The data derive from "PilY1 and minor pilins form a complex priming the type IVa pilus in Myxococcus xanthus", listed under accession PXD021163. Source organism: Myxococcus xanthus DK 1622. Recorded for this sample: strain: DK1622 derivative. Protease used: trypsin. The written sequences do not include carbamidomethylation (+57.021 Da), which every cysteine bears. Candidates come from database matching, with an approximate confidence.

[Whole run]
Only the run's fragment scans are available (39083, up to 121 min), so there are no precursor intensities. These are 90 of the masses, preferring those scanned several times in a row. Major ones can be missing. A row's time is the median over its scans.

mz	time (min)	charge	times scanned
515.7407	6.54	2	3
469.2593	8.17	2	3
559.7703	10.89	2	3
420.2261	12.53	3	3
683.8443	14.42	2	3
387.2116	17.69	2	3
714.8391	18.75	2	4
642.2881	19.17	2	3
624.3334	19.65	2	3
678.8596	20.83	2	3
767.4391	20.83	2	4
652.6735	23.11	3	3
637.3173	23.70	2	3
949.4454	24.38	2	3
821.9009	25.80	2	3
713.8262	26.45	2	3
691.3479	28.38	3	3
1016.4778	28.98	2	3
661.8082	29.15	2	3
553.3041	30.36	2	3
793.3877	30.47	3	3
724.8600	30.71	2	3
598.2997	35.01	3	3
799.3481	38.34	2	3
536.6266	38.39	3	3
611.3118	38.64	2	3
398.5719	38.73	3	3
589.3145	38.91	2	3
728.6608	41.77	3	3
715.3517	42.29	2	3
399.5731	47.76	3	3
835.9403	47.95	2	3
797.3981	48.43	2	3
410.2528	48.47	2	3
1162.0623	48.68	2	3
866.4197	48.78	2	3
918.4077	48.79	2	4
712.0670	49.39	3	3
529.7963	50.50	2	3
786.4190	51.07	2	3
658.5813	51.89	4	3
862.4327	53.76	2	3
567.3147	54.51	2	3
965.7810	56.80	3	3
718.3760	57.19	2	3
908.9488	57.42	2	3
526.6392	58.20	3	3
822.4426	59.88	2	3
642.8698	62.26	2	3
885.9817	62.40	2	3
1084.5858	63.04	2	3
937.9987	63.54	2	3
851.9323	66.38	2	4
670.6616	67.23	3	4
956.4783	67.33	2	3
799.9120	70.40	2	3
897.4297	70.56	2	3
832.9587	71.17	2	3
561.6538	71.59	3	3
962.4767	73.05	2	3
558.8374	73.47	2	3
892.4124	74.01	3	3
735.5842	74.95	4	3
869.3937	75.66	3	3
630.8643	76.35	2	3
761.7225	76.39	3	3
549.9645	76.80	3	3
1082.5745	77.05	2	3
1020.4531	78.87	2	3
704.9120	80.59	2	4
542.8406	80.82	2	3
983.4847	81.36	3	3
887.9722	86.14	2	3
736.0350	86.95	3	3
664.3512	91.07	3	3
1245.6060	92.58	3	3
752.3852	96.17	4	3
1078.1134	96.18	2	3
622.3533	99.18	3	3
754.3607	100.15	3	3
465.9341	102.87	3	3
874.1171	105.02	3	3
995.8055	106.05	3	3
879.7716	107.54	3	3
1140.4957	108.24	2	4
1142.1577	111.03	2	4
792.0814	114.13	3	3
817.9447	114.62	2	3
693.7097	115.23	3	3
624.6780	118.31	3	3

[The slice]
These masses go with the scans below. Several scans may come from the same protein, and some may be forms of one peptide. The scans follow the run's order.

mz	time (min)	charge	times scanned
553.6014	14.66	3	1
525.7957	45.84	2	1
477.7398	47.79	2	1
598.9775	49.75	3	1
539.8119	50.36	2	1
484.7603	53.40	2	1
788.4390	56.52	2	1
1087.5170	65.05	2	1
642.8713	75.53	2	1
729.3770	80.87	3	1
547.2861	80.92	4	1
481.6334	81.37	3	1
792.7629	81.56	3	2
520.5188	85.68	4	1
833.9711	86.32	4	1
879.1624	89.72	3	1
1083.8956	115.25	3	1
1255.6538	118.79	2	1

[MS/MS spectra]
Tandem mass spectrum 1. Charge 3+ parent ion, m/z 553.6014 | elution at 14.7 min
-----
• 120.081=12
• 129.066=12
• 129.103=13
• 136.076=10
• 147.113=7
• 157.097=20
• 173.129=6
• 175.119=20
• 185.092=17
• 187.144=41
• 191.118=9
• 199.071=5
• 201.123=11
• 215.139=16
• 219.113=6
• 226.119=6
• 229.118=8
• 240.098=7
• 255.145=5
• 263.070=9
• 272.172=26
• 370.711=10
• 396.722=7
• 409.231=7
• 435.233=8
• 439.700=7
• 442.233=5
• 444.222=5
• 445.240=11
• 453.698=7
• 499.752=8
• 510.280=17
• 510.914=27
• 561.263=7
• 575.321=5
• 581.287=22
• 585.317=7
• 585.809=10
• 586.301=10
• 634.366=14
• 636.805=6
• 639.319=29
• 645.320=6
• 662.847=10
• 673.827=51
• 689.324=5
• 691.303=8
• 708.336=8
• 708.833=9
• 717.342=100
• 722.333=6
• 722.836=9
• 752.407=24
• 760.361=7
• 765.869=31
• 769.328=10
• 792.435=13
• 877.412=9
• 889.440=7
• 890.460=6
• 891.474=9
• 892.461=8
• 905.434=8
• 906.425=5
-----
Best match: GAPSGQYEETGPGRPR
Reliability: very strong
Protein: Ribonuclease R (rnr, Q1D4N8)
Ion assignments:
-----
• 120.081=12 "none"
• 129.066=12 "b_2"
• 129.103=13 "none"
• 136.076=10 "immonium Y"
• 147.113=7 "none"
• 157.097=20 "internal PS-28"
• 173.129=6 "none"
• 175.119=20 "y_1"
• 185.092=17 "internal PS"
• 187.144=41 "none"
• 191.118=9 "none"
• 199.071=5 "none"
• 201.123=11 "none"
• 215.139=16 "none"
• 219.113=6 "none"
• 226.119=6 "b_3"
• 229.118=8 "none"
• 240.098=7 "none"
• 255.145=5 "y_2-17"
• 263.070=9 "none"
• 272.172=26 "y_2"
• 370.711=10 "y_7^2"
• 396.722=7 "none"
• 409.231=7 "none"
• 435.233=8 "y_8^2"
• 439.700=7 "none"
• 442.233=5 "none"
• 444.222=5 "none"
• 445.240=11 "none"
• 453.698=7 "none"
• 499.752=8 "y_9^2"
• 510.280=17 "none"
• 510.914=27 "y_14^3"
• 561.263=7 "none"
• 575.321=5 "none"
• 581.287=22 "y_10^2"
• 585.317=7 "none"
• 585.809=10 "none"
• 586.301=10 "none"
• 634.366=14 "none"
• 636.805=6 "y_11-17^2"
• 639.319=29 "none"
• 645.320=6 "y_11^2"
• 662.847=10 "none"
• 673.827=51 "y_12^2"
• 689.324=5 "none"
• 691.303=8 "none"
• 708.336=8 "y_13-18^2"
• 708.833=9 "y_13-17^2"
• 717.342=100 "y_13^2"
• 722.333=6 "none"
• 722.836=9 "none"
• 752.407=24 "none"
• 760.361=7 "none"
• 765.869=31 "y_14^2"
• 769.328=10 "none"
• 792.435=13 "none"
• 877.412=9 "none"
• 889.440=7 "none"
• 890.460=6 "none"
• 891.474=9 "none"
• 892.461=8 "none"
• 905.434=8 "none"
• 906.425=5 "none"
-----

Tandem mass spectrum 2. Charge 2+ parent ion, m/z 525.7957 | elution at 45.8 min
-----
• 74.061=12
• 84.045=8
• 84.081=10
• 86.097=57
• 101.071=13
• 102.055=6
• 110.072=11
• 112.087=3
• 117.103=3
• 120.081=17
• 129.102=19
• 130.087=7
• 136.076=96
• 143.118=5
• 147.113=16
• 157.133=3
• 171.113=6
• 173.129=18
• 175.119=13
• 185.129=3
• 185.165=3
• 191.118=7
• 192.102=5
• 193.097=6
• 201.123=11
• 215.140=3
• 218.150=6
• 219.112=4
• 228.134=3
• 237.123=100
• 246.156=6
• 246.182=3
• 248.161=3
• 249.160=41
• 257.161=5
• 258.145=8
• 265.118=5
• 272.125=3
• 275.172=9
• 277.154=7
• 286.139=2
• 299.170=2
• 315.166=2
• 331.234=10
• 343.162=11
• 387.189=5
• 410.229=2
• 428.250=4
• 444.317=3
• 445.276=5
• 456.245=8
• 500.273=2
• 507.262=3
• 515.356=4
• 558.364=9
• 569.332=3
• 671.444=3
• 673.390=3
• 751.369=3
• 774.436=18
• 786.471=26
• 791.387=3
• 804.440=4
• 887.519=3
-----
Best match: YLTDLGIQK
Reliability: very strong
Protein: Uncharacterized protein (MXAN_3701, Q1D636)
Ion assignments:
-----
• 74.061=12 "immonium T"
• 84.045=8 "immonium Q-17"
• 84.081=10 "immonium K-17"
• 86.097=57 "immonium L/I"
• 101.071=13 "immonium Q"
• 102.055=6 "none"
• 110.072=11 "none"
• 112.087=3 "none"
• 117.103=3 "none"
• 120.081=17 "none"
• 129.102=19 "y_1-18"
• 130.087=7 "y_1-17"
• 136.076=96 "immonium Y"
• 143.118=5 "internal LG-28"
• 147.113=16 "y_1"
• 157.133=3 "none"
• 171.113=6 "internal LG"
• 173.129=18 "none"
• 175.119=13 "none"
• 185.129=3 "none"
• 185.165=3 "none"
• 191.118=7 "none"
• 192.102=5 "none"
• 193.097=6 "none"
• 201.123=11 "none"
• 215.140=3 "internal LT"
• 218.150=6 "none"
• 219.112=4 "none"
• 228.134=3 "none"
• 237.123=100 "none"
• 246.156=6 "none"
• 246.182=3 "none"
• 248.161=3 "none"
• 249.160=41 "a_2"
• 257.161=5 "y_2-18"
• 258.145=8 "y_2-17"
• 265.118=5 "none"
• 272.125=3 "none"
• 275.172=9 "y_2"
• 277.154=7 "b_2"
• 286.139=2 "internal DLG"
• 299.170=2 "internal GIQ"
• 315.166=2 "none"
• 331.234=10 "none"
• 343.162=11 "none"
• 387.189=5 "internal TDLG"
• 410.229=2 "none"
• 428.250=4 "y_4-17"
• 444.317=3 "none"
• 445.276=5 "y_4"
• 456.245=8 "none"
• 500.273=2 "none"
• 507.262=3 "none"
• 515.356=4 "none"
• 558.364=9 "y_5"
• 569.332=3 "none"
• 671.444=3 "none"
• 673.390=3 "y_6"
• 751.369=3 "none"
• 774.436=18 "y_7"
• 786.471=26 "none"
• 791.387=3 "none"
• 804.440=4 "none"
• 887.519=3 "y_8"
-----

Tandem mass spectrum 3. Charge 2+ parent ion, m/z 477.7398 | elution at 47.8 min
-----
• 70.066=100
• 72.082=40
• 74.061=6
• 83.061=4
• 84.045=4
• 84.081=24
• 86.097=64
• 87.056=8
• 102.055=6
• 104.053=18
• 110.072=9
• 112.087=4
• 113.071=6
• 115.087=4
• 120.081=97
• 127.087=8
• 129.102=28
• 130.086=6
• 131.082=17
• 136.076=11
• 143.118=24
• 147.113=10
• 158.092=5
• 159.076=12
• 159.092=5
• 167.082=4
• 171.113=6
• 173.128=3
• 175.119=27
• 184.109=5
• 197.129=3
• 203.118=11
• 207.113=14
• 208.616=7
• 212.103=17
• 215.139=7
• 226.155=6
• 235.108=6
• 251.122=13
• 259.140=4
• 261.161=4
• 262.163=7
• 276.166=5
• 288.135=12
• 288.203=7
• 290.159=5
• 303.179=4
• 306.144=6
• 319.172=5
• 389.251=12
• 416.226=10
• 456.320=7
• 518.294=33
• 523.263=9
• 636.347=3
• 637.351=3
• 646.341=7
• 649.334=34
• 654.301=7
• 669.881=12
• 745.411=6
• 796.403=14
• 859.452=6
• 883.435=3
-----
Best match: ASFMELTR
Reliability: very strong
Protein: Uncharacterized protein (MXAN_3701, Q1D636)
Ion assignments:
-----
• 70.066=100 "none"
• 72.082=40 "none"
• 74.061=6 "immonium T"
• 83.061=4 "none"
• 84.045=4 "immonium E-18"
• 84.081=24 "none"
• 86.097=64 "immonium L/I"
• 87.056=8 "none"
• 102.055=6 "immonium E"
• 104.053=18 "immonium M"
• 110.072=9 "none"
• 112.087=4 "immonium R-17"
• 113.071=6 "none"
• 115.087=4 "none"
• 120.081=97 "immonium F"
• 127.087=8 "none"
• 129.102=28 "none"
• 130.086=6 "none"
• 131.082=17 "a_2"
• 136.076=11 "none"
• 143.118=24 "none"
• 147.113=10 "none"
• 158.092=5 "y_1-17"
• 159.076=12 "b_2"
• 159.092=5 "none"
• 167.082=4 "none"
• 171.113=6 "none"
• 173.128=3 "none"
• 175.119=27 "y_1"
• 184.109=5 "none"
• 197.129=3 "internal LT-18"
• 203.118=11 "none"
• 207.113=14 "internal SF-28"
• 208.616=7 "none"
• 212.103=17 "none"
• 215.139=7 "internal LT"
• 226.155=6 "none"
• 235.108=6 "internal SF"
• 251.122=13 "none"
• 259.140=4 "y_2-17"
• 261.161=4 "none"
• 262.163=7 "none"
• 276.166=5 "y_2"
• 288.135=12 "b_3-18"
• 288.203=7 "none"
• 290.159=5 "none"
• 303.179=4 "none"
• 306.144=6 "b_3"
• 319.172=5 "none"
• 389.251=12 "y_3"
• 416.226=10 "none"
• 456.320=7 "none"
• 518.294=33 "y_4"
• 523.263=9 "none"
• 636.347=3 "none"
• 637.351=3 "none"
• 646.341=7 "none"
• 649.334=34 "y_5"
• 654.301=7 "none"
• 669.881=12 "none"
• 745.411=6 "none"
• 796.403=14 "y_6"
• 859.452=6 "none"
• 883.435=3 "y_7"
-----
Apparently also in the isolation window: KLTIPPEMGYGAR (3+), giving y_3 303.179 | b_4 456.320 | y_5 523.263 | y_6 654.301

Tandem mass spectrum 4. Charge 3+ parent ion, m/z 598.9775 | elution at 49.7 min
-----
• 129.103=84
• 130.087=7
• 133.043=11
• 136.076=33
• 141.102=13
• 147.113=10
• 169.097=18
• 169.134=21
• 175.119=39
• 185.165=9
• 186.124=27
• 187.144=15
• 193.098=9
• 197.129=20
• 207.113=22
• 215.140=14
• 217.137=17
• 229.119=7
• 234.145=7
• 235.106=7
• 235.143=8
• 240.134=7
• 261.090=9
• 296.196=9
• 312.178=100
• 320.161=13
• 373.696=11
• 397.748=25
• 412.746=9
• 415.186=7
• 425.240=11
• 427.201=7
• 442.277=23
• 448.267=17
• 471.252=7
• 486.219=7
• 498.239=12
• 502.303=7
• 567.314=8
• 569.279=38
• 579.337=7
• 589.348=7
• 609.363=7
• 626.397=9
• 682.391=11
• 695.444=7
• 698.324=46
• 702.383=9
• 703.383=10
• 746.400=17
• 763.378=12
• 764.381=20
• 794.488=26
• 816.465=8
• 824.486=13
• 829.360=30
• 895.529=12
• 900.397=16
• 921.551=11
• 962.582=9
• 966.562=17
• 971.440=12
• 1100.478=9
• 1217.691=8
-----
Best match: LTGKPVVEAAMEAADHR
Reliability: very strong
Protein: Uncharacterized protein (MXAN_3701, Q1D636)
Ion assignments:
-----
• 129.103=84 "none"
• 130.087=7 "none"
• 133.043=11 "none"
• 136.076=33 "none"
• 141.102=13 "none"
• 147.113=10 "none"
• 169.097=18 "none"
• 169.134=21 "none"
• 175.119=39 "y_1"
• 185.165=9 "none"
• 186.124=27 "internal GK"
• 187.144=15 "a_2"
• 193.098=9 "none"
• 197.129=20 "b_2-18"
• 207.113=22 "none"
• 215.140=14 "b_2"
• 217.137=17 "none"
• 229.119=7 "internal VE"
• 234.145=7 "none"
• 235.106=7 "none"
• 235.143=8 "none"
• 240.134=7 "none"
• 261.090=9 "internal ME"
• 296.196=9 "internal PVV"
• 312.178=100 "y_2"
• 320.161=13 "none"
• 373.696=11 "none"
• 397.748=25 "none"
• 412.746=9 "b_8^2"
• 415.186=7 "y_7^2"
• 425.240=11 "internal PVVE"
• 427.201=7 "y_3"
• 442.277=23 "none"
• 448.267=17 "b_9^2"
• 471.252=7 "none"
• 486.219=7 "y_9^2"
• 498.239=12 "y_4"
• 502.303=7 "none"
• 567.314=8 "internal PVVEAA"
• 569.279=38 "y_5"
• 579.337=7 "none"
• 589.348=7 "none"
• 609.363=7 "none"
• 626.397=9 "none"
• 682.391=11 "none"
• 695.444=7 "b_7"
• 698.324=46 "y_6"
• 702.383=9 "none"
• 703.383=10 "none"
• 746.400=17 "none"
• 763.378=12 "none"
• 764.381=20 "none"
• 794.488=26 "none"
• 816.465=8 "none"
• 824.486=13 "b_8"
• 829.360=30 "y_7"
• 895.529=12 "b_9"
• 900.397=16 "y_8"
• 921.551=11 "none"
• 962.582=9 "none"
• 966.562=17 "b_10"
• 971.440=12 "y_9"
• 1100.478=9 "y_10"
• 1217.691=8 "none"
-----

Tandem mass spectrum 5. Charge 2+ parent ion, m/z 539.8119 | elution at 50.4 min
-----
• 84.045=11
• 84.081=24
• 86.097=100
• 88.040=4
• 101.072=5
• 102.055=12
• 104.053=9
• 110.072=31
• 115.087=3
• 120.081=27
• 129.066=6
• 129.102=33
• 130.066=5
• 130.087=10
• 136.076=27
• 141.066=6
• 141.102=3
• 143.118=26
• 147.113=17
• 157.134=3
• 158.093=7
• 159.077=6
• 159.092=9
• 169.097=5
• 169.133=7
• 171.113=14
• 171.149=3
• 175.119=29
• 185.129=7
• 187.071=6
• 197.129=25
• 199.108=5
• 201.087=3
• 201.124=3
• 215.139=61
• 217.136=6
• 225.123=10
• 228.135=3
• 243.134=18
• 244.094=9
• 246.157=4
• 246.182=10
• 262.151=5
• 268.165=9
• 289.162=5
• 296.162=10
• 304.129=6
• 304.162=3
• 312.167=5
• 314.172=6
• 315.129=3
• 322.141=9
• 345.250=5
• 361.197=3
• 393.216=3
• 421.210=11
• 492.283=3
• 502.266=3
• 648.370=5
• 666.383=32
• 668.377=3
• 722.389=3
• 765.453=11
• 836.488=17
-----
Best match: ELAVGTYVVK
Reliability: very strong
Protein: Ribonuclease R (rnr, Q1D4N8)
Ion assignments:
-----
• 84.045=11 "immonium E-18"
• 84.081=24 "immonium K-17"
• 86.097=100 "immonium L/I"
• 88.040=4 "none"
• 101.072=5 "none"
• 102.055=12 "a_1"
• 104.053=9 "none"
• 110.072=31 "none"
• 115.087=3 "none"
• 120.081=27 "none"
• 129.066=6 "none"
• 129.102=33 "y_1-18"
• 130.066=5 "none"
• 130.087=10 "y_1-17"
• 136.076=27 "immonium Y"
• 141.066=6 "internal GT-18"
• 141.102=3 "none"
• 143.118=26 "internal AV-28"
• 147.113=17 "y_1"
• 157.134=3 "internal LA-28"
• 158.093=7 "none"
• 159.077=6 "internal GT"
• 159.092=9 "none"
• 169.097=5 "none"
• 169.133=7 "none"
• 171.113=14 "internal AV"
• 171.149=3 "none"
• 175.119=29 "none"
• 185.129=7 "internal LA"
• 187.071=6 "none"
• 197.129=25 "none"
• 199.108=5 "none"
• 201.087=3 "none"
• 201.124=3 "none"
• 215.139=61 "a_2"
• 217.136=6 "none"
• 225.123=10 "b_2-18"
• 228.135=3 "internal AVG"
• 243.134=18 "b_2"
• 244.094=9 "none"
• 246.157=4 "none"
• 246.182=10 "y_2"
• 262.151=5 "none"
• 268.165=9 "none"
• 289.162=5 "none"
• 296.162=10 "b_3-18"
• 304.129=6 "internal GTY-18"
• 304.162=3 "none"
• 312.167=5 "none"
• 314.172=6 "b_3"
• 315.129=3 "none"
• 322.141=9 "internal GTY"
• 345.250=5 "y_3"
• 361.197=3 "none"
• 393.216=3 "none"
• 421.210=11 "internal VGTY"
• 492.283=3 "none"
• 502.266=3 "none"
• 648.370=5 "y_6-18"
• 666.383=32 "y_6"
• 668.377=3 "none"
• 722.389=3 "none"
• 765.453=11 "y_7"
• 836.488=17 "y_8"
-----

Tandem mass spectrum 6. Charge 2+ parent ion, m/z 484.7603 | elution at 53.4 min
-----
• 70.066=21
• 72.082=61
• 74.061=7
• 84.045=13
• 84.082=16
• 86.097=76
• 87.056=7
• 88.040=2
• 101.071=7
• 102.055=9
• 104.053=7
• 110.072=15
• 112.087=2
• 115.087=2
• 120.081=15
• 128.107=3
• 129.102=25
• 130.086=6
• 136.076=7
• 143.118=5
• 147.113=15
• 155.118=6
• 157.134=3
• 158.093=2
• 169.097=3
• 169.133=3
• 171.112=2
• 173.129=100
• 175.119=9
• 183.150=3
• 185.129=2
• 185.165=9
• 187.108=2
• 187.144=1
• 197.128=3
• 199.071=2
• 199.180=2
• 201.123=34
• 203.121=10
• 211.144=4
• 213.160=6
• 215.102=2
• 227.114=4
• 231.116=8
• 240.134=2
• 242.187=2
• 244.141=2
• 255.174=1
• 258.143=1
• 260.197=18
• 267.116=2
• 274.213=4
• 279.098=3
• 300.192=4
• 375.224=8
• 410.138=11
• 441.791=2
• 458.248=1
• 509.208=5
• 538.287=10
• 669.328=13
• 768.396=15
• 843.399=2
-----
Best match: SLVMYDLK
Reliability: very strong
Protein: Uncharacterized protein (MXAN_5571, Q1D0W3)
Ion assignments:
-----
• 70.066=21 "none"
• 72.082=61 "immonium V"
• 74.061=7 "none"
• 84.045=13 "none"
• 84.082=16 "immonium K-17"
• 86.097=76 "immonium L/I"
• 87.056=7 "none"
• 88.040=2 "immonium D"
• 101.071=7 "none"
• 102.055=9 "none"
• 104.053=7 "immonium M"
• 110.072=15 "none"
• 112.087=2 "none"
• 115.087=2 "none"
• 120.081=15 "none"
• 128.107=3 "none"
• 129.102=25 "y_1-18"
• 130.086=6 "y_1-17"
• 136.076=7 "immonium Y"
• 143.118=5 "none"
• 147.113=15 "y_1"
• 155.118=6 "none"
• 157.134=3 "none"
• 158.093=2 "none"
• 169.097=3 "none"
• 169.133=3 "none"
• 171.112=2 "none"
• 173.129=100 "a_2"
• 175.119=9 "none"
• 183.150=3 "none"
• 185.129=2 "none"
• 185.165=9 "internal LV-28"
• 187.108=2 "none"
• 187.144=1 "none"
• 197.128=3 "none"
• 199.071=2 "none"
• 199.180=2 "none"
• 201.123=34 "b_2"
• 203.121=10 "internal VM-28"
• 211.144=4 "none"
• 213.160=6 "internal LV"
• 215.102=2 "none"
• 227.114=4 "none"
• 231.116=8 "internal VM"
• 240.134=2 "none"
• 242.187=2 "y_2-18"
• 244.141=2 "none"
• 255.174=1 "none"
• 258.143=1 "none"
• 260.197=18 "y_2"
• 267.116=2 "none"
• 274.213=4 "none"
• 279.098=3 "internal YD"
• 300.192=4 "b_3"
• 375.224=8 "y_3"
• 410.138=11 "internal MYD"
• 441.791=2 "none"
• 458.248=1 "none"
• 509.208=5 "internal VMYD"
• 538.287=10 "y_4"
• 669.328=13 "y_5"
• 768.396=15 "y_6"
• 843.399=2 "none"
-----

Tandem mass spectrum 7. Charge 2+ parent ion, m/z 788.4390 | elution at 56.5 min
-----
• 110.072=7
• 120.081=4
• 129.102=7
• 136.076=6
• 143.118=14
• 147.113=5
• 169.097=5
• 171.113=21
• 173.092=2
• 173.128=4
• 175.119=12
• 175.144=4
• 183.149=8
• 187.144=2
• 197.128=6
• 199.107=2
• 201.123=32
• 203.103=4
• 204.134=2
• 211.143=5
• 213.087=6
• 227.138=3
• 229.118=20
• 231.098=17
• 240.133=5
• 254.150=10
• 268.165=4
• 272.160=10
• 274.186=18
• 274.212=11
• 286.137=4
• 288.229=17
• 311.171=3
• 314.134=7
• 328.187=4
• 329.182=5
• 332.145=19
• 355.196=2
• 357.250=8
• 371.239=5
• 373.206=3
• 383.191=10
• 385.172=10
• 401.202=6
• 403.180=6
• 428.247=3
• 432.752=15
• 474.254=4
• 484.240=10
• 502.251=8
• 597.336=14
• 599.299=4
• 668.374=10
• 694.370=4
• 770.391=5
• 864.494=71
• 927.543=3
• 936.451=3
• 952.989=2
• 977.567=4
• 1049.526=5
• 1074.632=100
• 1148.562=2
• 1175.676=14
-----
Best match: AVTETPIPVAPEPVR
Reliability: very strong
Protein: Ribonuclease R (rnr, Q1D4N8)
Ion assignments:
-----
• 110.072=7 "none"
• 120.081=4 "none"
• 129.102=7 "none"
• 136.076=6 "none"
• 143.118=14 "a_2"
• 147.113=5 "none"
• 169.097=5 "internal AP"
• 171.113=21 "b_2"
• 173.092=2 "none"
• 173.128=4 "internal VT-28"
• 175.119=12 "y_1"
• 175.144=4 "none"
• 183.149=8 "internal PI-28"
• 187.144=2 "none"
• 197.128=6 "internal PV"
• 199.107=2 "internal TP"
• 201.123=32 "internal VT"
• 203.103=4 "internal TE-28"
• 204.134=2 "none"
• 211.143=5 "internal PI"
• 213.087=6 "internal TE-18"
• 227.138=3 "none"
• 229.118=20 "none"
• 231.098=17 "internal TE"
• 240.133=5 "none"
• 254.150=10 "b_3-18"
• 268.165=4 "internal PVA"
• 272.160=10 "b_3"
• 274.186=18 "y_2"
• 274.212=11 "none"
• 286.137=4 "none"
• 288.229=17 "none"
• 311.171=3 "none"
• 314.134=7 "internal TET-18"
• 328.187=4 "none"
• 329.182=5 "none"
• 332.145=19 "internal TET"
• 355.196=2 "none"
• 357.250=8 "none"
• 371.239=5 "y_3"
• 373.206=3 "a_4"
• 383.191=10 "b_4-18"
• 385.172=10 "none"
• 401.202=6 "b_4"
• 403.180=6 "none"
• 428.247=3 "none"
• 432.752=15 "y_8^2"
• 474.254=4 "a_5"
• 484.240=10 "b_5-18"
• 502.251=8 "b_5"
• 597.336=14 "y_5"
• 599.299=4 "b_6"
• 668.374=10 "y_6"
• 694.370=4 "b_7-18"
• 770.391=5 "none"
• 864.494=71 "y_8"
• 927.543=3 "none"
• 936.451=3 "none"
• 952.989=2 "none"
• 977.567=4 "y_9"
• 1049.526=5 "none"
• 1074.632=100 "y_10"
• 1148.562=2 "none"
• 1175.676=14 "y_11"
-----

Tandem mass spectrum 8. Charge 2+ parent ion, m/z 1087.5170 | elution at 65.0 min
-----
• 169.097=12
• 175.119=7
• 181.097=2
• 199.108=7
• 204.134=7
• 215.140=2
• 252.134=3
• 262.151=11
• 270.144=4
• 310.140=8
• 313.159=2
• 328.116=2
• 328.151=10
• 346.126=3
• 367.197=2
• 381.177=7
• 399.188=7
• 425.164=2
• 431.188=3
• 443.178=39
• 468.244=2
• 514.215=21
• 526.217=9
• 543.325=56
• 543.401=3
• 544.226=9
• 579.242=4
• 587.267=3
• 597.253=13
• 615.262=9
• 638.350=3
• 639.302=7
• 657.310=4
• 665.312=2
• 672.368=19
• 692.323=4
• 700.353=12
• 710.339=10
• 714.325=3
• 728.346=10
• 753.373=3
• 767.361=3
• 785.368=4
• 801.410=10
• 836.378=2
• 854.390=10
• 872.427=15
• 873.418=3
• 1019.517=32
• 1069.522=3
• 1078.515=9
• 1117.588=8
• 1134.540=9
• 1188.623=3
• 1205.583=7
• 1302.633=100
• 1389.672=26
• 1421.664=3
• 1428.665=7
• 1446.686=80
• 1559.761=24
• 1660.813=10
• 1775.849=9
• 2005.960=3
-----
Best match: APTEDTLGSPADFAEEPALSR
Reliability: very strong
Protein: Uncharacterized protein (MXAN_3701, Q1D636)
Ion assignments:
-----
• 169.097=12 "b_2"
• 175.119=7 "y_1"
• 181.097=2 "internal PT-18"
• 199.108=7 "internal PT"
• 204.134=7 "none"
• 215.140=2 "internal TL"
• 252.134=3 "b_3-18"
• 262.151=11 "y_2"
• 270.144=4 "b_3"
• 310.140=8 "internal PTE-18"
• 313.159=2 "none"
• 328.116=2 "internal TED-18"
• 328.151=10 "internal PTE"
• 346.126=3 "internal TED"
• 367.197=2 "none"
• 381.177=7 "b_4-18"
• 399.188=7 "b_4"
• 425.164=2 "none"
• 431.188=3 "none"
• 443.178=39 "internal PTED"
• 468.244=2 "none"
• 514.215=21 "b_5"
• 526.217=9 "none"
• 543.325=56 "y_5"
• 543.401=3 "none"
• 544.226=9 "internal PTEDT"
• 579.242=4 "none"
• 587.267=3 "a_6"
• 597.253=13 "b_6-18"
• 615.262=9 "b_6"
• 638.350=3 "none"
• 639.302=7 "none"
• 657.310=4 "internal PTEDTL"
• 665.312=2 "none"
• 672.368=19 "y_6"
• 692.323=4 "none"
• 700.353=12 "a_7"
• 710.339=10 "b_7-18"
• 714.325=3 "none"
• 728.346=10 "b_7"
• 753.373=3 "none"
• 767.361=3 "b_8-18"
• 785.368=4 "b_8"
• 801.410=10 "y_7"
• 836.378=2 "none"
• 854.390=10 "b_9-18"
• 872.427=15 "none"
• 873.418=3 "none"
• 1019.517=32 "y_9"
• 1069.522=3 "none"
• 1078.515=9 "prec-18^2"
• 1117.588=8 "none"
• 1134.540=9 "y_10"
• 1188.623=3 "none"
• 1205.583=7 "y_11"
• 1302.633=100 "y_12"
• 1389.672=26 "y_13"
• 1421.664=3 "none"
• 1428.665=7 "y_14-18"
• 1446.686=80 "y_14"
• 1559.761=24 "y_15"
• 1660.813=10 "y_16"
• 1775.849=9 "y_17"
• 2005.960=3 "none"
-----

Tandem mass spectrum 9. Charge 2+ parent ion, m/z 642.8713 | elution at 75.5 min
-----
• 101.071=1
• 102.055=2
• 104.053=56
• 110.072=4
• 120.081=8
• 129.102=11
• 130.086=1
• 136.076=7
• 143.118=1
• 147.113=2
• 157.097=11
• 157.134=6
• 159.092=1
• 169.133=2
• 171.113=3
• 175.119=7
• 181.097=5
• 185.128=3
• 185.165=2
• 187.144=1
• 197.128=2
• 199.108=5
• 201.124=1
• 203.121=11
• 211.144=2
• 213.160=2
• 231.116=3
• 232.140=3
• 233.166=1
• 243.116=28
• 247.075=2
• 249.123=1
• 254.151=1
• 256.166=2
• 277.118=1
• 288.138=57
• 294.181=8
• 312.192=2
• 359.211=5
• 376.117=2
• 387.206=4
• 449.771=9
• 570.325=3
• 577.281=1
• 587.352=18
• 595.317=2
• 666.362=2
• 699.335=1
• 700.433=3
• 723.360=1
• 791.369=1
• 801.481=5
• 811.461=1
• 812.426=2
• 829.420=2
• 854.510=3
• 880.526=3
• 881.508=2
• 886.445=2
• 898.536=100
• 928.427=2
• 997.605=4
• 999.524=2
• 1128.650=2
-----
Best match: GVMVPTIPTLTR
Reliability: very strong
Protein: DNA-binding protein (MXAN_4336, Q1D4B3)
Ion assignments:
-----
• 101.071=1 "none"
• 102.055=2 "none"
• 104.053=56 "immonium M"
• 110.072=4 "none"
• 120.081=8 "none"
• 129.102=11 "a_2"
• 130.086=1 "none"
• 136.076=7 "none"
• 143.118=1 "none"
• 147.113=2 "none"
• 157.097=11 "b_2"
• 157.134=6 "none"
• 159.092=1 "none"
• 169.133=2 "internal VP-28"
• 171.113=3 "internal PT-28"
• 175.119=7 "y_1"
• 181.097=5 "internal PT-18"
• 185.128=3 "none"
• 185.165=2 "none"
• 187.144=1 "none"
• 197.128=2 "internal VP"
• 199.108=5 "internal PT"
• 201.124=1 "none"
• 203.121=11 "internal VM-28"
• 211.144=2 "internal IP"
• 213.160=2 "none"
• 231.116=3 "internal VM"
• 232.140=3 "none"
• 233.166=1 "none"
• 243.116=28 "none"
• 247.075=2 "none"
• 249.123=1 "none"
• 254.151=1 "none"
• 256.166=2 "none"
• 277.118=1 "none"
• 288.138=57 "b_3"
• 294.181=8 "internal PTI-18"
• 312.192=2 "internal PTI"
• 359.211=5 "a_4"
• 376.117=2 "none"
• 387.206=4 "b_4"
• 449.771=9 "y_8^2"
• 570.325=3 "y_5-17"
• 577.281=1 "none"
• 587.352=18 "y_5"
• 595.317=2 "none"
• 666.362=2 "none"
• 699.335=1 "none"
• 700.433=3 "y_6"
• 723.360=1 "none"
• 791.369=1 "none"
• 801.481=5 "y_7"
• 811.461=1 "none"
• 812.426=2 "none"
• 829.420=2 "none"
• 854.510=3 "none"
• 880.526=3 "y_8-18"
• 881.508=2 "y_8-17"
• 886.445=2 "none"
• 898.536=100 "y_8"
• 928.427=2 "none"
• 997.605=4 "y_9"
• 999.524=2 "none"
• 1128.650=2 "y_10"
-----
Apparently also in the isolation window: GVLHTTGGYLVYAATTFR (3+), giving y_5 595.317 | b_7 666.362 | y_7 829.420 | b_9 886.445 | b_10 999.524

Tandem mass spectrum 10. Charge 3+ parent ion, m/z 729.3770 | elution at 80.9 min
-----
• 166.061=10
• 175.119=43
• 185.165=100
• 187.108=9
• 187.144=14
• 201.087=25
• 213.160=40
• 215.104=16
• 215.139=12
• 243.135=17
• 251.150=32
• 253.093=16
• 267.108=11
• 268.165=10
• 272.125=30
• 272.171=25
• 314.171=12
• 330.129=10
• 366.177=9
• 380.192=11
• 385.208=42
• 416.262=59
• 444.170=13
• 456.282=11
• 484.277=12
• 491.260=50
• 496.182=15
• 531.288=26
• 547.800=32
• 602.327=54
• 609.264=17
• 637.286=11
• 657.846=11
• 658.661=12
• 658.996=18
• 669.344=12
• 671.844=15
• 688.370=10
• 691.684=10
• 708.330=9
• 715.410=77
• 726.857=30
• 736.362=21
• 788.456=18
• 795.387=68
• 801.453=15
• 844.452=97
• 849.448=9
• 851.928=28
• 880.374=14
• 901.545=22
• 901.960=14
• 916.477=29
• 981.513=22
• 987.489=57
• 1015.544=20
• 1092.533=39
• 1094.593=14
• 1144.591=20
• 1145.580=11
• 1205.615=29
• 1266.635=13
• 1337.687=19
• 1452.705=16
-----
Best match: LVGDVLHDAGDLHELADAVAR
Reliability: very strong
Protein: Uncharacterized protein (MXAN_3701, Q1D636)
Ion assignments:
-----
• 166.061=10 "none"
• 175.119=43 "y_1"
• 185.165=100 "a_2"
• 187.108=9 "internal DV-28"
• 187.144=14 "none"
• 201.087=25 "none"
• 213.160=40 "b_2"
• 215.104=16 "internal DV"
• 215.139=12 "internal EL-28"
• 243.135=17 "internal EL"
• 251.150=32 "internal LH"
• 253.093=16 "internal HD"
• 267.108=11 "internal HE"
• 268.165=10 "none"
• 272.125=30 "internal VGD"
• 272.171=25 "none"
• 314.171=12 "internal ELA"
• 330.129=10 "none"
• 366.177=9 "internal LHD"
• 380.192=11 "internal LHE"
• 385.208=42 "b_4"
• 416.262=59 "y_4"
• 444.170=13 "none"
• 456.282=11 "a_5"
• 484.277=12 "b_5"
• 491.260=50 "y_9^2"
• 496.182=15 "none"
• 531.288=26 "y_5"
• 547.800=32 "y_10^2"
• 602.327=54 "y_6"
• 609.264=17 "none"
• 637.286=11 "none"
• 657.846=11 "none"
• 658.661=12 "y_19^3"
• 658.996=18 "y_19^3 13C"
• 669.344=12 "y_13^2"
• 671.844=15 "b_13^2"
• 688.370=10 "none"
• 691.684=10 "y_20^3"
• 708.330=9 "none"
• 715.410=77 "y_7"
• 726.857=30 "y_14^2"
• 736.362=21 "b_14^2"
• 788.456=18 "none"
• 795.387=68 "y_15^2"
• 801.453=15 "none"
• 844.452=97 "y_8"
• 849.448=9 "b_8"
• 851.928=28 "y_16^2"
• 880.374=14 "none"
• 901.545=22 "none"
• 901.960=14 "none"
• 916.477=29 "none"
• 981.513=22 "y_9"
• 987.489=57 "y_19^2"
• 1015.544=20 "none"
• 1092.533=39 "b_11"
• 1094.593=14 "y_10"
• 1144.591=20 "none"
• 1145.580=11 "none"
• 1205.615=29 "b_12"
• 1266.635=13 "y_12"
• 1337.687=19 "y_13"
• 1452.705=16 "y_14"
-----

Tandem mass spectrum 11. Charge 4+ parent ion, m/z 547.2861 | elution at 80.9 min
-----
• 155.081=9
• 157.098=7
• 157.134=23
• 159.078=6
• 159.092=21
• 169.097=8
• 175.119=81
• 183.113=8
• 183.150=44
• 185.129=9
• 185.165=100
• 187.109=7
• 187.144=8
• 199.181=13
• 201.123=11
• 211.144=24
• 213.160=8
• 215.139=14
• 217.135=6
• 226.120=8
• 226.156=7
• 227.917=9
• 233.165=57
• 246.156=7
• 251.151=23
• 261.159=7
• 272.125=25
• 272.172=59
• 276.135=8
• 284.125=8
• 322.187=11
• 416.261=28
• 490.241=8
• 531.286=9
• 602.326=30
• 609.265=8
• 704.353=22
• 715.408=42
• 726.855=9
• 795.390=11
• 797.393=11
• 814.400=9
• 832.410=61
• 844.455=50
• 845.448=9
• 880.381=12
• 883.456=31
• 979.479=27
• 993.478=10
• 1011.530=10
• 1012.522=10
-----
The same neutral mass as scan 10, in a different charge state and at about the same time. The peaks in common include scan 10's y_1, y_4, y_5, y_6, y_7, y_8, y_14^2 and y_15^2.
Best match: LVGDVLHDAGDLHELADAVAR
Reliability: very strong
Protein: Uncharacterized protein (MXAN_3701, Q1D636)
Ion assignments:
-----
• 155.081=9 "none"
• 157.098=7 "none"
• 157.134=23 "none"
• 159.078=6 "none"
• 159.092=21 "none"
• 169.097=8 "none"
• 175.119=81 "y_1"
• 183.113=8 "none"
• 183.150=44 "none"
• 185.129=9 "none"
• 185.165=100 "a_2"
• 187.109=7 "none"
• 187.144=8 "none"
• 199.181=13 "none"
• 201.123=11 "none"
• 211.144=24 "none"
• 213.160=8 "b_2"
• 215.139=14 "none"
• 217.135=6 "none"
• 226.120=8 "none"
• 226.156=7 "none"
• 227.917=9 "none"
• 233.165=57 "none"
• 246.156=7 "y_2"
• 251.151=23 "none"
• 261.159=7 "none"
• 272.125=25 "internal VGD"
• 272.172=59 "none"
• 276.135=8 "none"
• 284.125=8 "none"
• 322.187=11 "none"
• 416.261=28 "y_4"
• 490.241=8 "none"
• 531.286=9 "y_5"
• 602.326=30 "y_6"
• 609.265=8 "none"
• 704.353=22 "none"
• 715.408=42 "y_7"
• 726.855=9 "y_14^2"
• 795.390=11 "y_15^2"
• 797.393=11 "none"
• 814.400=9 "none"
• 832.410=61 "none"
• 844.455=50 "y_8"
• 845.448=9 "none"
• 880.381=12 "none"
• 883.456=31 "none"
• 979.479=27 "none"
• 993.478=10 "none"
• 1011.530=10 "none"
• 1012.522=10 "none"
-----

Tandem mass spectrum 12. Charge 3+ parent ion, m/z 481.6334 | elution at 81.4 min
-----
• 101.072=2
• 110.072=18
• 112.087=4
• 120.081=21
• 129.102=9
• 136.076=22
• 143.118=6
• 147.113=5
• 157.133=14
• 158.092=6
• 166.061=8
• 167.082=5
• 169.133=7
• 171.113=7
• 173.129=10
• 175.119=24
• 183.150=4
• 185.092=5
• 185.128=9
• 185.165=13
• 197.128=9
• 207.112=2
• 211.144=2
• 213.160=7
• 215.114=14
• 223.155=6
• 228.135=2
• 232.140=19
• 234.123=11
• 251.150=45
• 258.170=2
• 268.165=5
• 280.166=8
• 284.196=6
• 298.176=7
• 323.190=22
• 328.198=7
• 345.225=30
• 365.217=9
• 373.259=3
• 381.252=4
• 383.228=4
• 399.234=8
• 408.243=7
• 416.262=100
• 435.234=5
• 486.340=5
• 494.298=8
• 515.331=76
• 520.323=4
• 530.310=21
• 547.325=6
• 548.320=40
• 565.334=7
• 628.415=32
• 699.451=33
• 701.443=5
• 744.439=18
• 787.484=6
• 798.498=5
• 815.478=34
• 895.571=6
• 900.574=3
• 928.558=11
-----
Best match: LHPSLPVALVALGR
Reliability: very strong
Protein: Uncharacterized protein (MXAN_5571, Q1D0W3)
Ion assignments:
-----
• 101.072=2 "none"
• 110.072=18 "immonium H"
• 112.087=4 "immonium R-17"
• 120.081=21 "none"
• 129.102=9 "none"
• 136.076=22 "none"
• 143.118=6 "internal VA-28"
• 147.113=5 "none"
• 157.133=14 "internal AL-28"
• 158.092=6 "y_1-17"
• 166.061=8 "none"
• 167.082=5 "internal PS-18"
• 169.133=7 "internal PV-28"
• 171.113=7 "internal VA"
• 173.129=10 "none"
• 175.119=24 "y_1"
• 183.150=4 "internal LP-28"
• 185.092=5 "internal PS"
• 185.128=9 "internal AL"
• 185.165=13 "internal LV-28"
• 197.128=9 "internal PV"
• 207.112=2 "none"
• 211.144=2 "internal LP"
• 213.160=7 "internal LV"
• 215.114=14 "y_2-17"
• 223.155=6 "a_2"
• 228.135=2 "none"
• 232.140=19 "y_2"
• 234.123=11 "none"
• 251.150=45 "b_2"
• 258.170=2 "y_5^2"
• 268.165=5 "internal PVA"
• 280.166=8 "internal PSL-18"
• 284.196=6 "internal VAL"
• 298.176=7 "internal PSL"
• 323.190=22 "b_6^2"
• 328.198=7 "y_3-17"
• 345.225=30 "y_3"
• 365.217=9 "none"
• 373.259=3 "none"
• 381.252=4 "internal LPVA"
• 383.228=4 "none"
• 399.234=8 "y_4-17"
• 408.243=7 "b_8^2"
• 416.262=100 "y_4"
• 435.234=5 "b_4"
• 486.340=5 "none"
• 494.298=8 "internal PSLPV"
• 515.331=76 "y_5"
• 520.323=4 "a_5"
• 530.310=21 "b_5-18"
• 547.325=6 "none"
• 548.320=40 "b_5"
• 565.334=7 "internal PSLPVA"
• 628.415=32 "y_6"
• 699.451=33 "y_7"
• 701.443=5 "none"
• 744.439=18 "b_7"
• 787.484=6 "a_8"
• 798.498=5 "none"
• 815.478=34 "b_8"
• 895.571=6 "y_9"
• 900.574=3 "none"
• 928.558=11 "b_9"
-----

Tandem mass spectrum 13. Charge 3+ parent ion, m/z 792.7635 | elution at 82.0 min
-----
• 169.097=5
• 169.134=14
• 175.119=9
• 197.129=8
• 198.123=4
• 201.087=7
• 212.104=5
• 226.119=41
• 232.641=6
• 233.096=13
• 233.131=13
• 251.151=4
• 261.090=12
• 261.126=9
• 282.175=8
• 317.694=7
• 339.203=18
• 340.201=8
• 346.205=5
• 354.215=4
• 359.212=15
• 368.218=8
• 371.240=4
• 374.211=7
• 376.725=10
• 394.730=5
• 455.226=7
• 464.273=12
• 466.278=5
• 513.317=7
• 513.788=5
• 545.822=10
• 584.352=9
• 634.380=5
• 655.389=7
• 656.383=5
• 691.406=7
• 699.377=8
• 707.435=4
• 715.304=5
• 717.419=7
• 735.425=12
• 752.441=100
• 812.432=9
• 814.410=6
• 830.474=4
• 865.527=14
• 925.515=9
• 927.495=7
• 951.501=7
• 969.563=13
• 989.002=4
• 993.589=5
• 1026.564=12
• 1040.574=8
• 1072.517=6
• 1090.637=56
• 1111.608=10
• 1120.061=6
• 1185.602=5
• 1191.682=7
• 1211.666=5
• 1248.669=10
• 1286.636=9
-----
Best match: MEPNKDPFLLTPQLPAAAAPVR
Reliability: very strong
Protein: Uncharacterized protein (MXAN_5571, Q1D0W3)
Ion assignments:
-----
• 169.097=5 "internal PA"
• 169.134=14 "internal PV-28"
• 175.119=9 "y_1"
• 197.129=8 "internal PV"
• 198.123=4 "internal PQ-28"
• 201.087=7 "none"
• 212.104=5 "internal PN"
• 226.119=41 "internal PQ"
• 232.641=6 "none"
• 233.096=13 "a_2"
• 233.131=13 "none"
• 251.151=4 "none"
• 261.090=12 "b_2"
• 261.126=9 "none"
• 282.175=8 "none"
• 317.694=7 "none"
• 339.203=18 "internal PQL"
• 340.201=8 "internal PNK"
• 346.205=5 "none"
• 354.215=4 "y_3-17"
• 359.212=15 "none"
• 368.218=8 "none"
• 371.240=4 "y_3"
• 374.211=7 "none"
• 376.725=10 "y_8^2"
• 394.730=5 "none"
• 455.226=7 "internal PNKD"
• 464.273=12 "none"
• 466.278=5 "none"
• 513.317=7 "y_5"
• 513.788=5 "none"
• 545.822=10 "y_11^2"
• 584.352=9 "y_6"
• 634.380=5 "none"
• 655.389=7 "y_7"
• 656.383=5 "none"
• 691.406=7 "none"
• 699.377=8 "none"
• 707.435=4 "none"
• 715.304=5 "b_6"
• 717.419=7 "none"
• 735.425=12 "none"
• 752.441=100 "y_8"
• 812.432=9 "none"
• 814.410=6 "none"
• 830.474=4 "none"
• 865.527=14 "y_9"
• 925.515=9 "none"
• 927.495=7 "none"
• 951.501=7 "none"
• 969.563=13 "none"
• 989.002=4 "none"
• 993.589=5 "y_10"
• 1026.564=12 "none"
• 1040.574=8 "none"
• 1072.517=6 "b_9"
• 1090.637=56 "y_11"
• 1111.608=10 "none"
• 1120.061=6 "none"
• 1185.602=5 "b_10"
• 1191.682=7 "y_12"
• 1211.666=5 "none"
• 1248.669=10 "none"
• 1286.636=9 "b_11"
-----
Apparently also in the isolation window: RGIHVATPVFDGAQETEIHALLDEGQLPR (4+), giving b_4 464.273 | b_6 634.380 | y_6 699.377 | b_7 735.425 | y_7 814.410 | y_8 927.495 | y_9 1040.574 | y_10 1111.608 | y_11 1248.669

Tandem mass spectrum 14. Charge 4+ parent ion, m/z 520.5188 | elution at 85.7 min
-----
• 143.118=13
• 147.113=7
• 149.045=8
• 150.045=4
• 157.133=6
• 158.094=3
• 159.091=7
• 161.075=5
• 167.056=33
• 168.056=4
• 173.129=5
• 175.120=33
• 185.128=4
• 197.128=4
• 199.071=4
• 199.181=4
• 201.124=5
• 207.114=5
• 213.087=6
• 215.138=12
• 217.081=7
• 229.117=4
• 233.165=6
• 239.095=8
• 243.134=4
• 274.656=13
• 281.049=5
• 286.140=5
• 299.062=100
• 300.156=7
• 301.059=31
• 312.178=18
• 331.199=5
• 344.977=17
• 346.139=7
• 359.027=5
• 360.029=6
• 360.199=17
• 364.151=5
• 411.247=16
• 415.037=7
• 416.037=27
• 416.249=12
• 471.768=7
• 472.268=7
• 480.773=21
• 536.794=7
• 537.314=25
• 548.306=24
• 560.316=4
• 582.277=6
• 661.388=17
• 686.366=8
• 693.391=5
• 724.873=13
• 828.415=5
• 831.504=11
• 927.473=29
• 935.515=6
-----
Best match: FSEVEEDGLLEGILHVHR
Reliability: very strong
Protein: Ribonuclease R (rnr, Q1D4N8)
Ion assignments:
-----
• 143.118=13 "none"
• 147.113=7 "none"
• 149.045=8 "none"
• 150.045=4 "none"
• 157.133=6 "none"
• 158.094=3 "y_1-17"
• 159.091=7 "none"
• 161.075=5 "none"
• 167.056=33 "none"
• 168.056=4 "none"
• 173.129=5 "none"
• 175.120=33 "y_1"
• 185.128=4 "none"
• 197.128=4 "none"
• 199.071=4 "none"
• 199.181=4 "none"
• 201.124=5 "none"
• 207.114=5 "a_2"
• 213.087=6 "none"
• 215.138=12 "none"
• 217.081=7 "none"
• 229.117=4 "none"
• 233.165=6 "none"
• 239.095=8 "none"
• 243.134=4 "none"
• 274.656=13 "y_4^2"
• 281.049=5 "none"
• 286.140=5 "internal DGL"
• 299.062=100 "none"
• 300.156=7 "internal LEG"
• 301.059=31 "none"
• 312.178=18 "y_2"
• 331.199=5 "y_5^2"
• 344.977=17 "none"
• 346.139=7 "b_3-18"
• 359.027=5 "none"
• 360.029=6 "none"
• 360.199=17 "none"
• 364.151=5 "b_3"
• 411.247=16 "y_3"
• 415.037=7 "none"
• 416.037=27 "none"
• 416.249=12 "y_7^2"
• 471.768=7 "y_8-18^2"
• 472.268=7 "y_8-18^2 13C"
• 480.773=21 "y_8^2"
• 536.794=7 "none"
• 537.314=25 "y_9^2"
• 548.306=24 "y_4"
• 560.316=4 "none"
• 582.277=6 "none"
• 661.388=17 "y_5"
• 686.366=8 "none"
• 693.391=5 "none"
• 724.873=13 "none"
• 828.415=5 "none"
• 831.504=11 "y_7"
• 927.473=29 "none"
• 935.515=6 "none"
-----

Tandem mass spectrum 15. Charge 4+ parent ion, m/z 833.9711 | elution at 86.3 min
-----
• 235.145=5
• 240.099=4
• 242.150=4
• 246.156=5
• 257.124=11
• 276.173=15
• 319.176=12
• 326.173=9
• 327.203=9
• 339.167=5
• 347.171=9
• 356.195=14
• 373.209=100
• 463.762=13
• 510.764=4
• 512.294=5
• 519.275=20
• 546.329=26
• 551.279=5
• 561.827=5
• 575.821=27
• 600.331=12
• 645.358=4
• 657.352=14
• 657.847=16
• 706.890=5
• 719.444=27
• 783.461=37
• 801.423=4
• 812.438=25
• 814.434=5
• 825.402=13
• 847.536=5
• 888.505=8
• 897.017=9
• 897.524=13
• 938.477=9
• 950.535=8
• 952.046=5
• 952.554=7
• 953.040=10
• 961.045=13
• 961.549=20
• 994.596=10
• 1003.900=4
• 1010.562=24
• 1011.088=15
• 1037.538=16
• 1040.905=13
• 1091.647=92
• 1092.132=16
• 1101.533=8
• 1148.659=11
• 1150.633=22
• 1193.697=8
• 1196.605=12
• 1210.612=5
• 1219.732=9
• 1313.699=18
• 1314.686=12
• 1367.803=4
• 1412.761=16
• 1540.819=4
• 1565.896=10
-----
Best match: VLNSAGRNPQLYVQQVGAAFKPPLALGAVPEK
Reliability: strong
Protein: Uncharacterized protein (MXAN_5571, Q1D0W3)
Ion assignments:
-----
• 235.145=5 "none"
• 240.099=4 "none"
• 242.150=4 "internal QL"
• 246.156=5 "none"
• 257.124=11 "internal QQ"
• 276.173=15 "internal FK"
• 319.176=12 "none"
• 326.173=9 "internal VPE"
• 327.203=9 "b_3"
• 339.167=5 "none"
• 347.171=9 "internal GAAF"
• 356.195=14 "internal VQQ"
• 373.209=100 "y_3"
• 463.762=13 "none"
• 510.764=4 "b_10-17^2"
• 512.294=5 "none"
• 519.275=20 "b_10^2"
• 546.329=26 "y_11^2"
• 551.279=5 "none"
• 561.827=5 "none"
• 575.821=27 "b_11^2"
• 600.331=12 "y_6"
• 645.358=4 "none"
• 657.352=14 "b_12^2"
• 657.847=16 "b_12^2 13C"
• 706.890=5 "b_13^2"
• 719.444=27 "none"
• 783.461=37 "y_16^2"
• 801.423=4 "none"
• 812.438=25 "b_8"
• 814.434=5 "none"
• 825.402=13 "none"
• 847.536=5 "none"
• 888.505=8 "y_18-17^2"
• 897.017=9 "y_18^2"
• 897.524=13 "y_9"
• 938.477=9 "none"
• 950.535=8 "none"
• 952.046=5 "y_19-18^2"
• 952.554=7 "y_19-17^2"
• 953.040=10 "none"
• 961.045=13 "y_19^2"
• 961.549=20 "y_19^2 13C"
• 994.596=10 "y_10"
• 1003.900=4 "none"
• 1010.562=24 "none"
• 1011.088=15 "none"
• 1037.538=16 "b_10"
• 1040.905=13 "y_30^3"
• 1091.647=92 "y_11"
• 1092.132=16 "y_21^2"
• 1101.533=8 "none"
• 1148.659=11 "y_22^2"
• 1150.633=22 "b_11"
• 1193.697=8 "none"
• 1196.605=12 "none"
• 1210.612=5 "none"
• 1219.732=9 "y_12"
• 1313.699=18 "b_12"
• 1314.686=12 "none"
• 1367.803=4 "none"
• 1412.761=16 "b_13"
• 1540.819=4 "b_14"
• 1565.896=10 "y_16"
-----

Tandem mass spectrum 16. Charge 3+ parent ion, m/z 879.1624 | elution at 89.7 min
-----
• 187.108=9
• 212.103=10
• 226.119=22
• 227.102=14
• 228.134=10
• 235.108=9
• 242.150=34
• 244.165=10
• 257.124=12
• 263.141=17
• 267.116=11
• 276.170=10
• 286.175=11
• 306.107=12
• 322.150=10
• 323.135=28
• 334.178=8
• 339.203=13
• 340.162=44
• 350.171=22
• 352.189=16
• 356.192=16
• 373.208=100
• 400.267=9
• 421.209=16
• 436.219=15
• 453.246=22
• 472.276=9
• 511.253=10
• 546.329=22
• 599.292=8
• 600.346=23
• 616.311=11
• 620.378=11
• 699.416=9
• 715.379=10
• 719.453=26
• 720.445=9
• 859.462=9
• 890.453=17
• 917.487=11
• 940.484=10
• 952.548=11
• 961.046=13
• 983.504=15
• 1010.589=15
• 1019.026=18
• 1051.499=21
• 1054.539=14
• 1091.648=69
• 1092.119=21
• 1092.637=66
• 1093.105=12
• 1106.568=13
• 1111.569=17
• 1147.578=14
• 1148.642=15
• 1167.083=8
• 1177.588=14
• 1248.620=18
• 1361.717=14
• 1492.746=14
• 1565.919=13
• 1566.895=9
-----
Against scan 15, the neutral mass is about 697.39 Da lighter. The peaks in common include that scan's y_3, y_11, y_11^2, y_16, y_19^2 and y_21^2. Moved by the same mass: that scan's b_11 to 453.246 (b_4 here), b_12 to 616.311 (b_5 here), b_13 to 715.379 (b_6 here).
Best match: NPQLYVQQVGAAFKPPLALGAVPEK
Reliability: strong
Protein: Uncharacterized protein (MXAN_5571, Q1D0W3)
Ion assignments:
-----
• 187.108=9 "y_3^2"
• 212.103=10 "b_2"
• 226.119=22 "internal PQ"
• 227.102=14 "internal PE"
• 228.134=10 "internal VQ"
• 235.108=9 "none"
• 242.150=34 "internal QL"
• 244.165=10 "none"
• 257.124=12 "internal QQ"
• 263.141=17 "internal YV"
• 267.116=11 "none"
• 276.170=10 "internal FK"
• 286.175=11 "none"
• 306.107=12 "none"
• 322.150=10 "b_3-18"
• 323.135=28 "b_3-17"
• 334.178=8 "none"
• 339.203=13 "internal PQL"
• 340.162=44 "b_3"
• 350.171=22 "none"
• 352.189=16 "none"
• 356.192=16 "internal VQQ"
• 373.208=100 "y_3"
• 400.267=9 "none"
• 421.209=16 "none"
• 436.219=15 "b_4-17"
• 453.246=22 "b_4"
• 472.276=9 "y_4"
• 511.253=10 "none"
• 546.329=22 "y_11^2"
• 599.292=8 "b_5-17"
• 600.346=23 "none"
• 616.311=11 "b_5"
• 620.378=11 "none"
• 699.416=9 "none"
• 715.379=10 "b_6"
• 719.453=26 "none"
• 720.445=9 "none"
• 859.462=9 "none"
• 890.453=17 "none"
• 917.487=11 "none"
• 940.484=10 "none"
• 952.548=11 "y_19-17^2"
• 961.046=13 "y_19^2"
• 983.504=15 "none"
• 1010.589=15 "y_20^2"
• 1019.026=18 "none"
• 1051.499=21 "none"
• 1054.539=14 "none"
• 1091.648=69 "y_11"
• 1092.119=21 "y_21^2"
• 1092.637=66 "none"
• 1093.105=12 "none"
• 1106.568=13 "none"
• 1111.569=17 "none"
• 1147.578=14 "none"
• 1148.642=15 "none"
• 1167.083=8 "none"
• 1177.588=14 "none"
• 1248.620=18 "none"
• 1361.717=14 "none"
• 1492.746=14 "none"
• 1565.919=13 "y_16"
• 1566.895=9 "none"
-----
Apparently also in the isolation window: TALQNAASVSSLMLTTEAM[Oxidation]VAERPK (3+), giving y_2 244.165 | b_3 286.175 | y_3 400.267 | y_5 600.346 | y_6 699.416 | y_8 917.487 | y_10 1147.578 | y_11 1248.620 | y_12 1361.717 | y_13 1492.746

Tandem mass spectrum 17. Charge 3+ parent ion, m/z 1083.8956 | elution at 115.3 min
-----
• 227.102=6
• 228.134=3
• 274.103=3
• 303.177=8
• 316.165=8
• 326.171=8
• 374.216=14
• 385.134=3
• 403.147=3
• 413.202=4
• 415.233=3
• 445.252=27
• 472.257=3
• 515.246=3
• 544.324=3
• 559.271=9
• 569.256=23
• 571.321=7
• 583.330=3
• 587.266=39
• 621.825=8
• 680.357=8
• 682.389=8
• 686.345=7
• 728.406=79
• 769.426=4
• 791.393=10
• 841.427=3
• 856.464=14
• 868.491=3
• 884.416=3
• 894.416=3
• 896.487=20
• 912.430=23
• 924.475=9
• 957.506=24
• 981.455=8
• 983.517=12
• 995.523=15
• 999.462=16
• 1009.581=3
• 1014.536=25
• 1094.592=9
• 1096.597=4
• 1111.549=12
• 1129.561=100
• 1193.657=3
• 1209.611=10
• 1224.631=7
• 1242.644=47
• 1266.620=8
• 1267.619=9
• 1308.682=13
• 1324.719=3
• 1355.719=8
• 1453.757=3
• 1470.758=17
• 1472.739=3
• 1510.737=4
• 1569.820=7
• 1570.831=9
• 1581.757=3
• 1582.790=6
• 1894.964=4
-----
Best match: ALTDGEPEVSPLGPFAVVDILN[Deamidated]GTQPSVAAQR
Reliability: very strong
Protein: Uncharacterized protein (MXAN_3701, Q1D636)
Ion assignments:
-----
• 227.102=6 "internal EP"
• 228.134=3 "none"
• 274.103=3 "internal TDG"
• 303.177=8 "y_2"
• 316.165=8 "internal PFA"
• 326.171=8 "internal PEV"
• 374.216=14 "y_3"
• 385.134=3 "none"
• 403.147=3 "internal TDGE"
• 413.202=4 "internal PEVS"
• 415.233=3 "internal LGPF"
• 445.252=27 "y_4"
• 472.257=3 "none"
• 515.246=3 "none"
• 544.324=3 "y_5"
• 559.271=9 "a_6"
• 569.256=23 "b_6-18"
• 571.321=7 "none"
• 583.330=3 "none"
• 587.266=39 "b_6"
• 621.825=8 "y_12^2"
• 680.357=8 "none"
• 682.389=8 "none"
• 686.345=7 "none"
• 728.406=79 "y_7"
• 769.426=4 "none"
• 791.393=10 "none"
• 841.427=3 "none"
• 856.464=14 "y_8"
• 868.491=3 "none"
• 884.416=3 "none"
• 894.416=3 "b_9-18"
• 896.487=20 "none"
• 912.430=23 "b_9"
• 924.475=9 "none"
• 957.506=24 "y_9"
• 981.455=8 "b_10-18"
• 983.517=12 "y_19-18^2"
• 995.523=15 "none"
• 999.462=16 "b_10"
• 1009.581=3 "none"
• 1014.536=25 "y_10"
• 1094.592=9 "none"
• 1096.597=4 "none"
• 1111.549=12 "y_11-18"
• 1129.561=100 "y_11"
• 1193.657=3 "none"
• 1209.611=10 "b_12"
• 1224.631=7 "y_12-18"
• 1242.644=47 "y_12"
• 1266.620=8 "b_13"
• 1267.619=9 "b_13 13C"
• 1308.682=13 "none"
• 1324.719=3 "none"
• 1355.719=8 "y_13"
• 1453.757=3 "none"
• 1470.758=17 "y_14"
• 1472.739=3 "none"
• 1510.737=4 "b_15"
• 1569.820=7 "y_15"
• 1570.831=9 "y_15 13C"
• 1581.757=3 "none"
• 1582.790=6 "none"
• 1894.964=4 "b_19"
-----

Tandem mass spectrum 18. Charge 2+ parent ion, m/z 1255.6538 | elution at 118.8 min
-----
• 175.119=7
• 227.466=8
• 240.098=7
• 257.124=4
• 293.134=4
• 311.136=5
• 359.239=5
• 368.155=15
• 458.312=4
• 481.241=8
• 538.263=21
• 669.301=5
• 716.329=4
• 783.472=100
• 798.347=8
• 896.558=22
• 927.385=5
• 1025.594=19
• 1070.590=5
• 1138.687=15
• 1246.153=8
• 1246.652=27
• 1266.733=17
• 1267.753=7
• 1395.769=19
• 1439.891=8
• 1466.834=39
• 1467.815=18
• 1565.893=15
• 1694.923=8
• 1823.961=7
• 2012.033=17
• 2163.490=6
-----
Best match: QQAGLGMEEVAEQLEIPVEVLAR as its M+1 isotope
Reliability: very strong
Protein: DNA-binding protein (MXAN_4336, Q1D4B3)
Ion assignments:
-----
• 175.119=7 "y_1"
• 227.466=8 "none"
• 240.098=7 "b_2-17"
• 257.124=4 "b_2"
• 293.134=4 "none"
• 311.136=5 "b_3-17"
• 359.239=5 "y_3"
• 368.155=15 "b_4-17"
• 458.312=4 "y_4"
• 481.241=8 "b_5-17"
• 538.263=21 "b_6-17"
• 669.301=5 "b_7-17"
• 716.329=4 "none"
• 783.472=100 "y_7"
• 798.347=8 "b_8-17"
• 896.558=22 "y_8"
• 927.385=5 "b_9-17"
• 1025.594=19 "y_9"
• 1070.590=5 "none"
• 1138.687=15 "y_10"
• 1246.153=8 "prec-18^2"
• 1246.652=27 "prec-17^2"
• 1266.733=17 "y_11"
• 1267.753=7 "none"
• 1395.769=19 "y_12"
• 1439.891=8 "none"
• 1466.834=39 "y_13"
• 1467.815=18 "none"
• 1565.893=15 "y_14"
• 1694.923=8 "y_15"
• 1823.961=7 "y_16"
• 2012.033=17 "y_18"
• 2163.490=6 "none"
-----

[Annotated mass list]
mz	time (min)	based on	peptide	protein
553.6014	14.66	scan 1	GAPSGQYEETGPGRPR	rnr
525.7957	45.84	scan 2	YLTDLGIQK	Uncharacterized protein (Q1D636)
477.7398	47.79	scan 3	ASFMELTR	Uncharacterized protein (Q1D636)
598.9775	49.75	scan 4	LTGKPVVEAAMEAADHR	Uncharacterized protein (Q1D636)
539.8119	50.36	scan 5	ELAVGTYVVK	rnr
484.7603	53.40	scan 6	SLVMYDLK	Uncharacterized protein (Q1D0W3)
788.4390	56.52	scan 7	AVTETPIPVAPEPVR	rnr
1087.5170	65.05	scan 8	APTEDTLGSPADFAEEPALSR	Uncharacterized protein (Q1D636)
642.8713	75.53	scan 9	GVMVPTIPTLTR	DNA-binding protein (Q1D4B3)
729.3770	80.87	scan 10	LVGDVLHDAGDLHELADAVAR	Uncharacterized protein (Q1D636)
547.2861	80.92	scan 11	LVGDVLHDAGDLHELADAVAR	Uncharacterized protein (Q1D636)
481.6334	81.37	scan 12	LHPSLPVALVALGR	Uncharacterized protein (Q1D0W3)
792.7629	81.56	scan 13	MEPNKDPFLLTPQLPAAAAPVR	Uncharacterized protein (Q1D0W3)
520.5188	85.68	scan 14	FSEVEEDGLLEGILHVHR	rnr
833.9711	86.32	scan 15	VLNSAGRNPQLYVQQVGAAFKPPLALGAVPEK	Uncharacterized protein (Q1D0W3)
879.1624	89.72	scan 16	NPQLYVQQVGAAFKPPLALGAVPEK	Uncharacterized protein (Q1D0W3)
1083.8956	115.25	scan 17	ALTDGEPEVSPLGPFAVVDILN[Deamidated]GTQPSVAAQR	Uncharacterized protein (Q1D636)
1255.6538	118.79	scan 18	QQAGLGMEEVAEQLEIPVEVLAR as its M+1 isotope	DNA-binding protein (Q1D4B3)

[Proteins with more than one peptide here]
- Scans 1, 5, 7 and 14: 4 peptides of Ribonuclease R (rnr, Q1D4N8). These scans cover residues 160-177, 233-242, 859-874 and 1041-1055 of its 1182 residues.
- Scans 2, 3, 4, 8, 10, 11 and 17: 6 peptides of Uncharacterized protein (MXAN_3701, Q1D636). These scans cover residues 188-219, 289-309, 327-351, 462-470 and 483-503 of its 534 residues.
- Scans 6, 12, 13, 15 and 16: 5 peptides of Uncharacterized protein (MXAN_5571, Q1D0W3). These scans cover residues 1-22, 99-106, 234-247 and 305-336 of its 383 residues.
- Scans 9 and 18: 2 peptides of DNA-binding protein (MXAN_4336, Q1D4B3). These scans cover residues 34-56 and 60-71 of its 91 residues.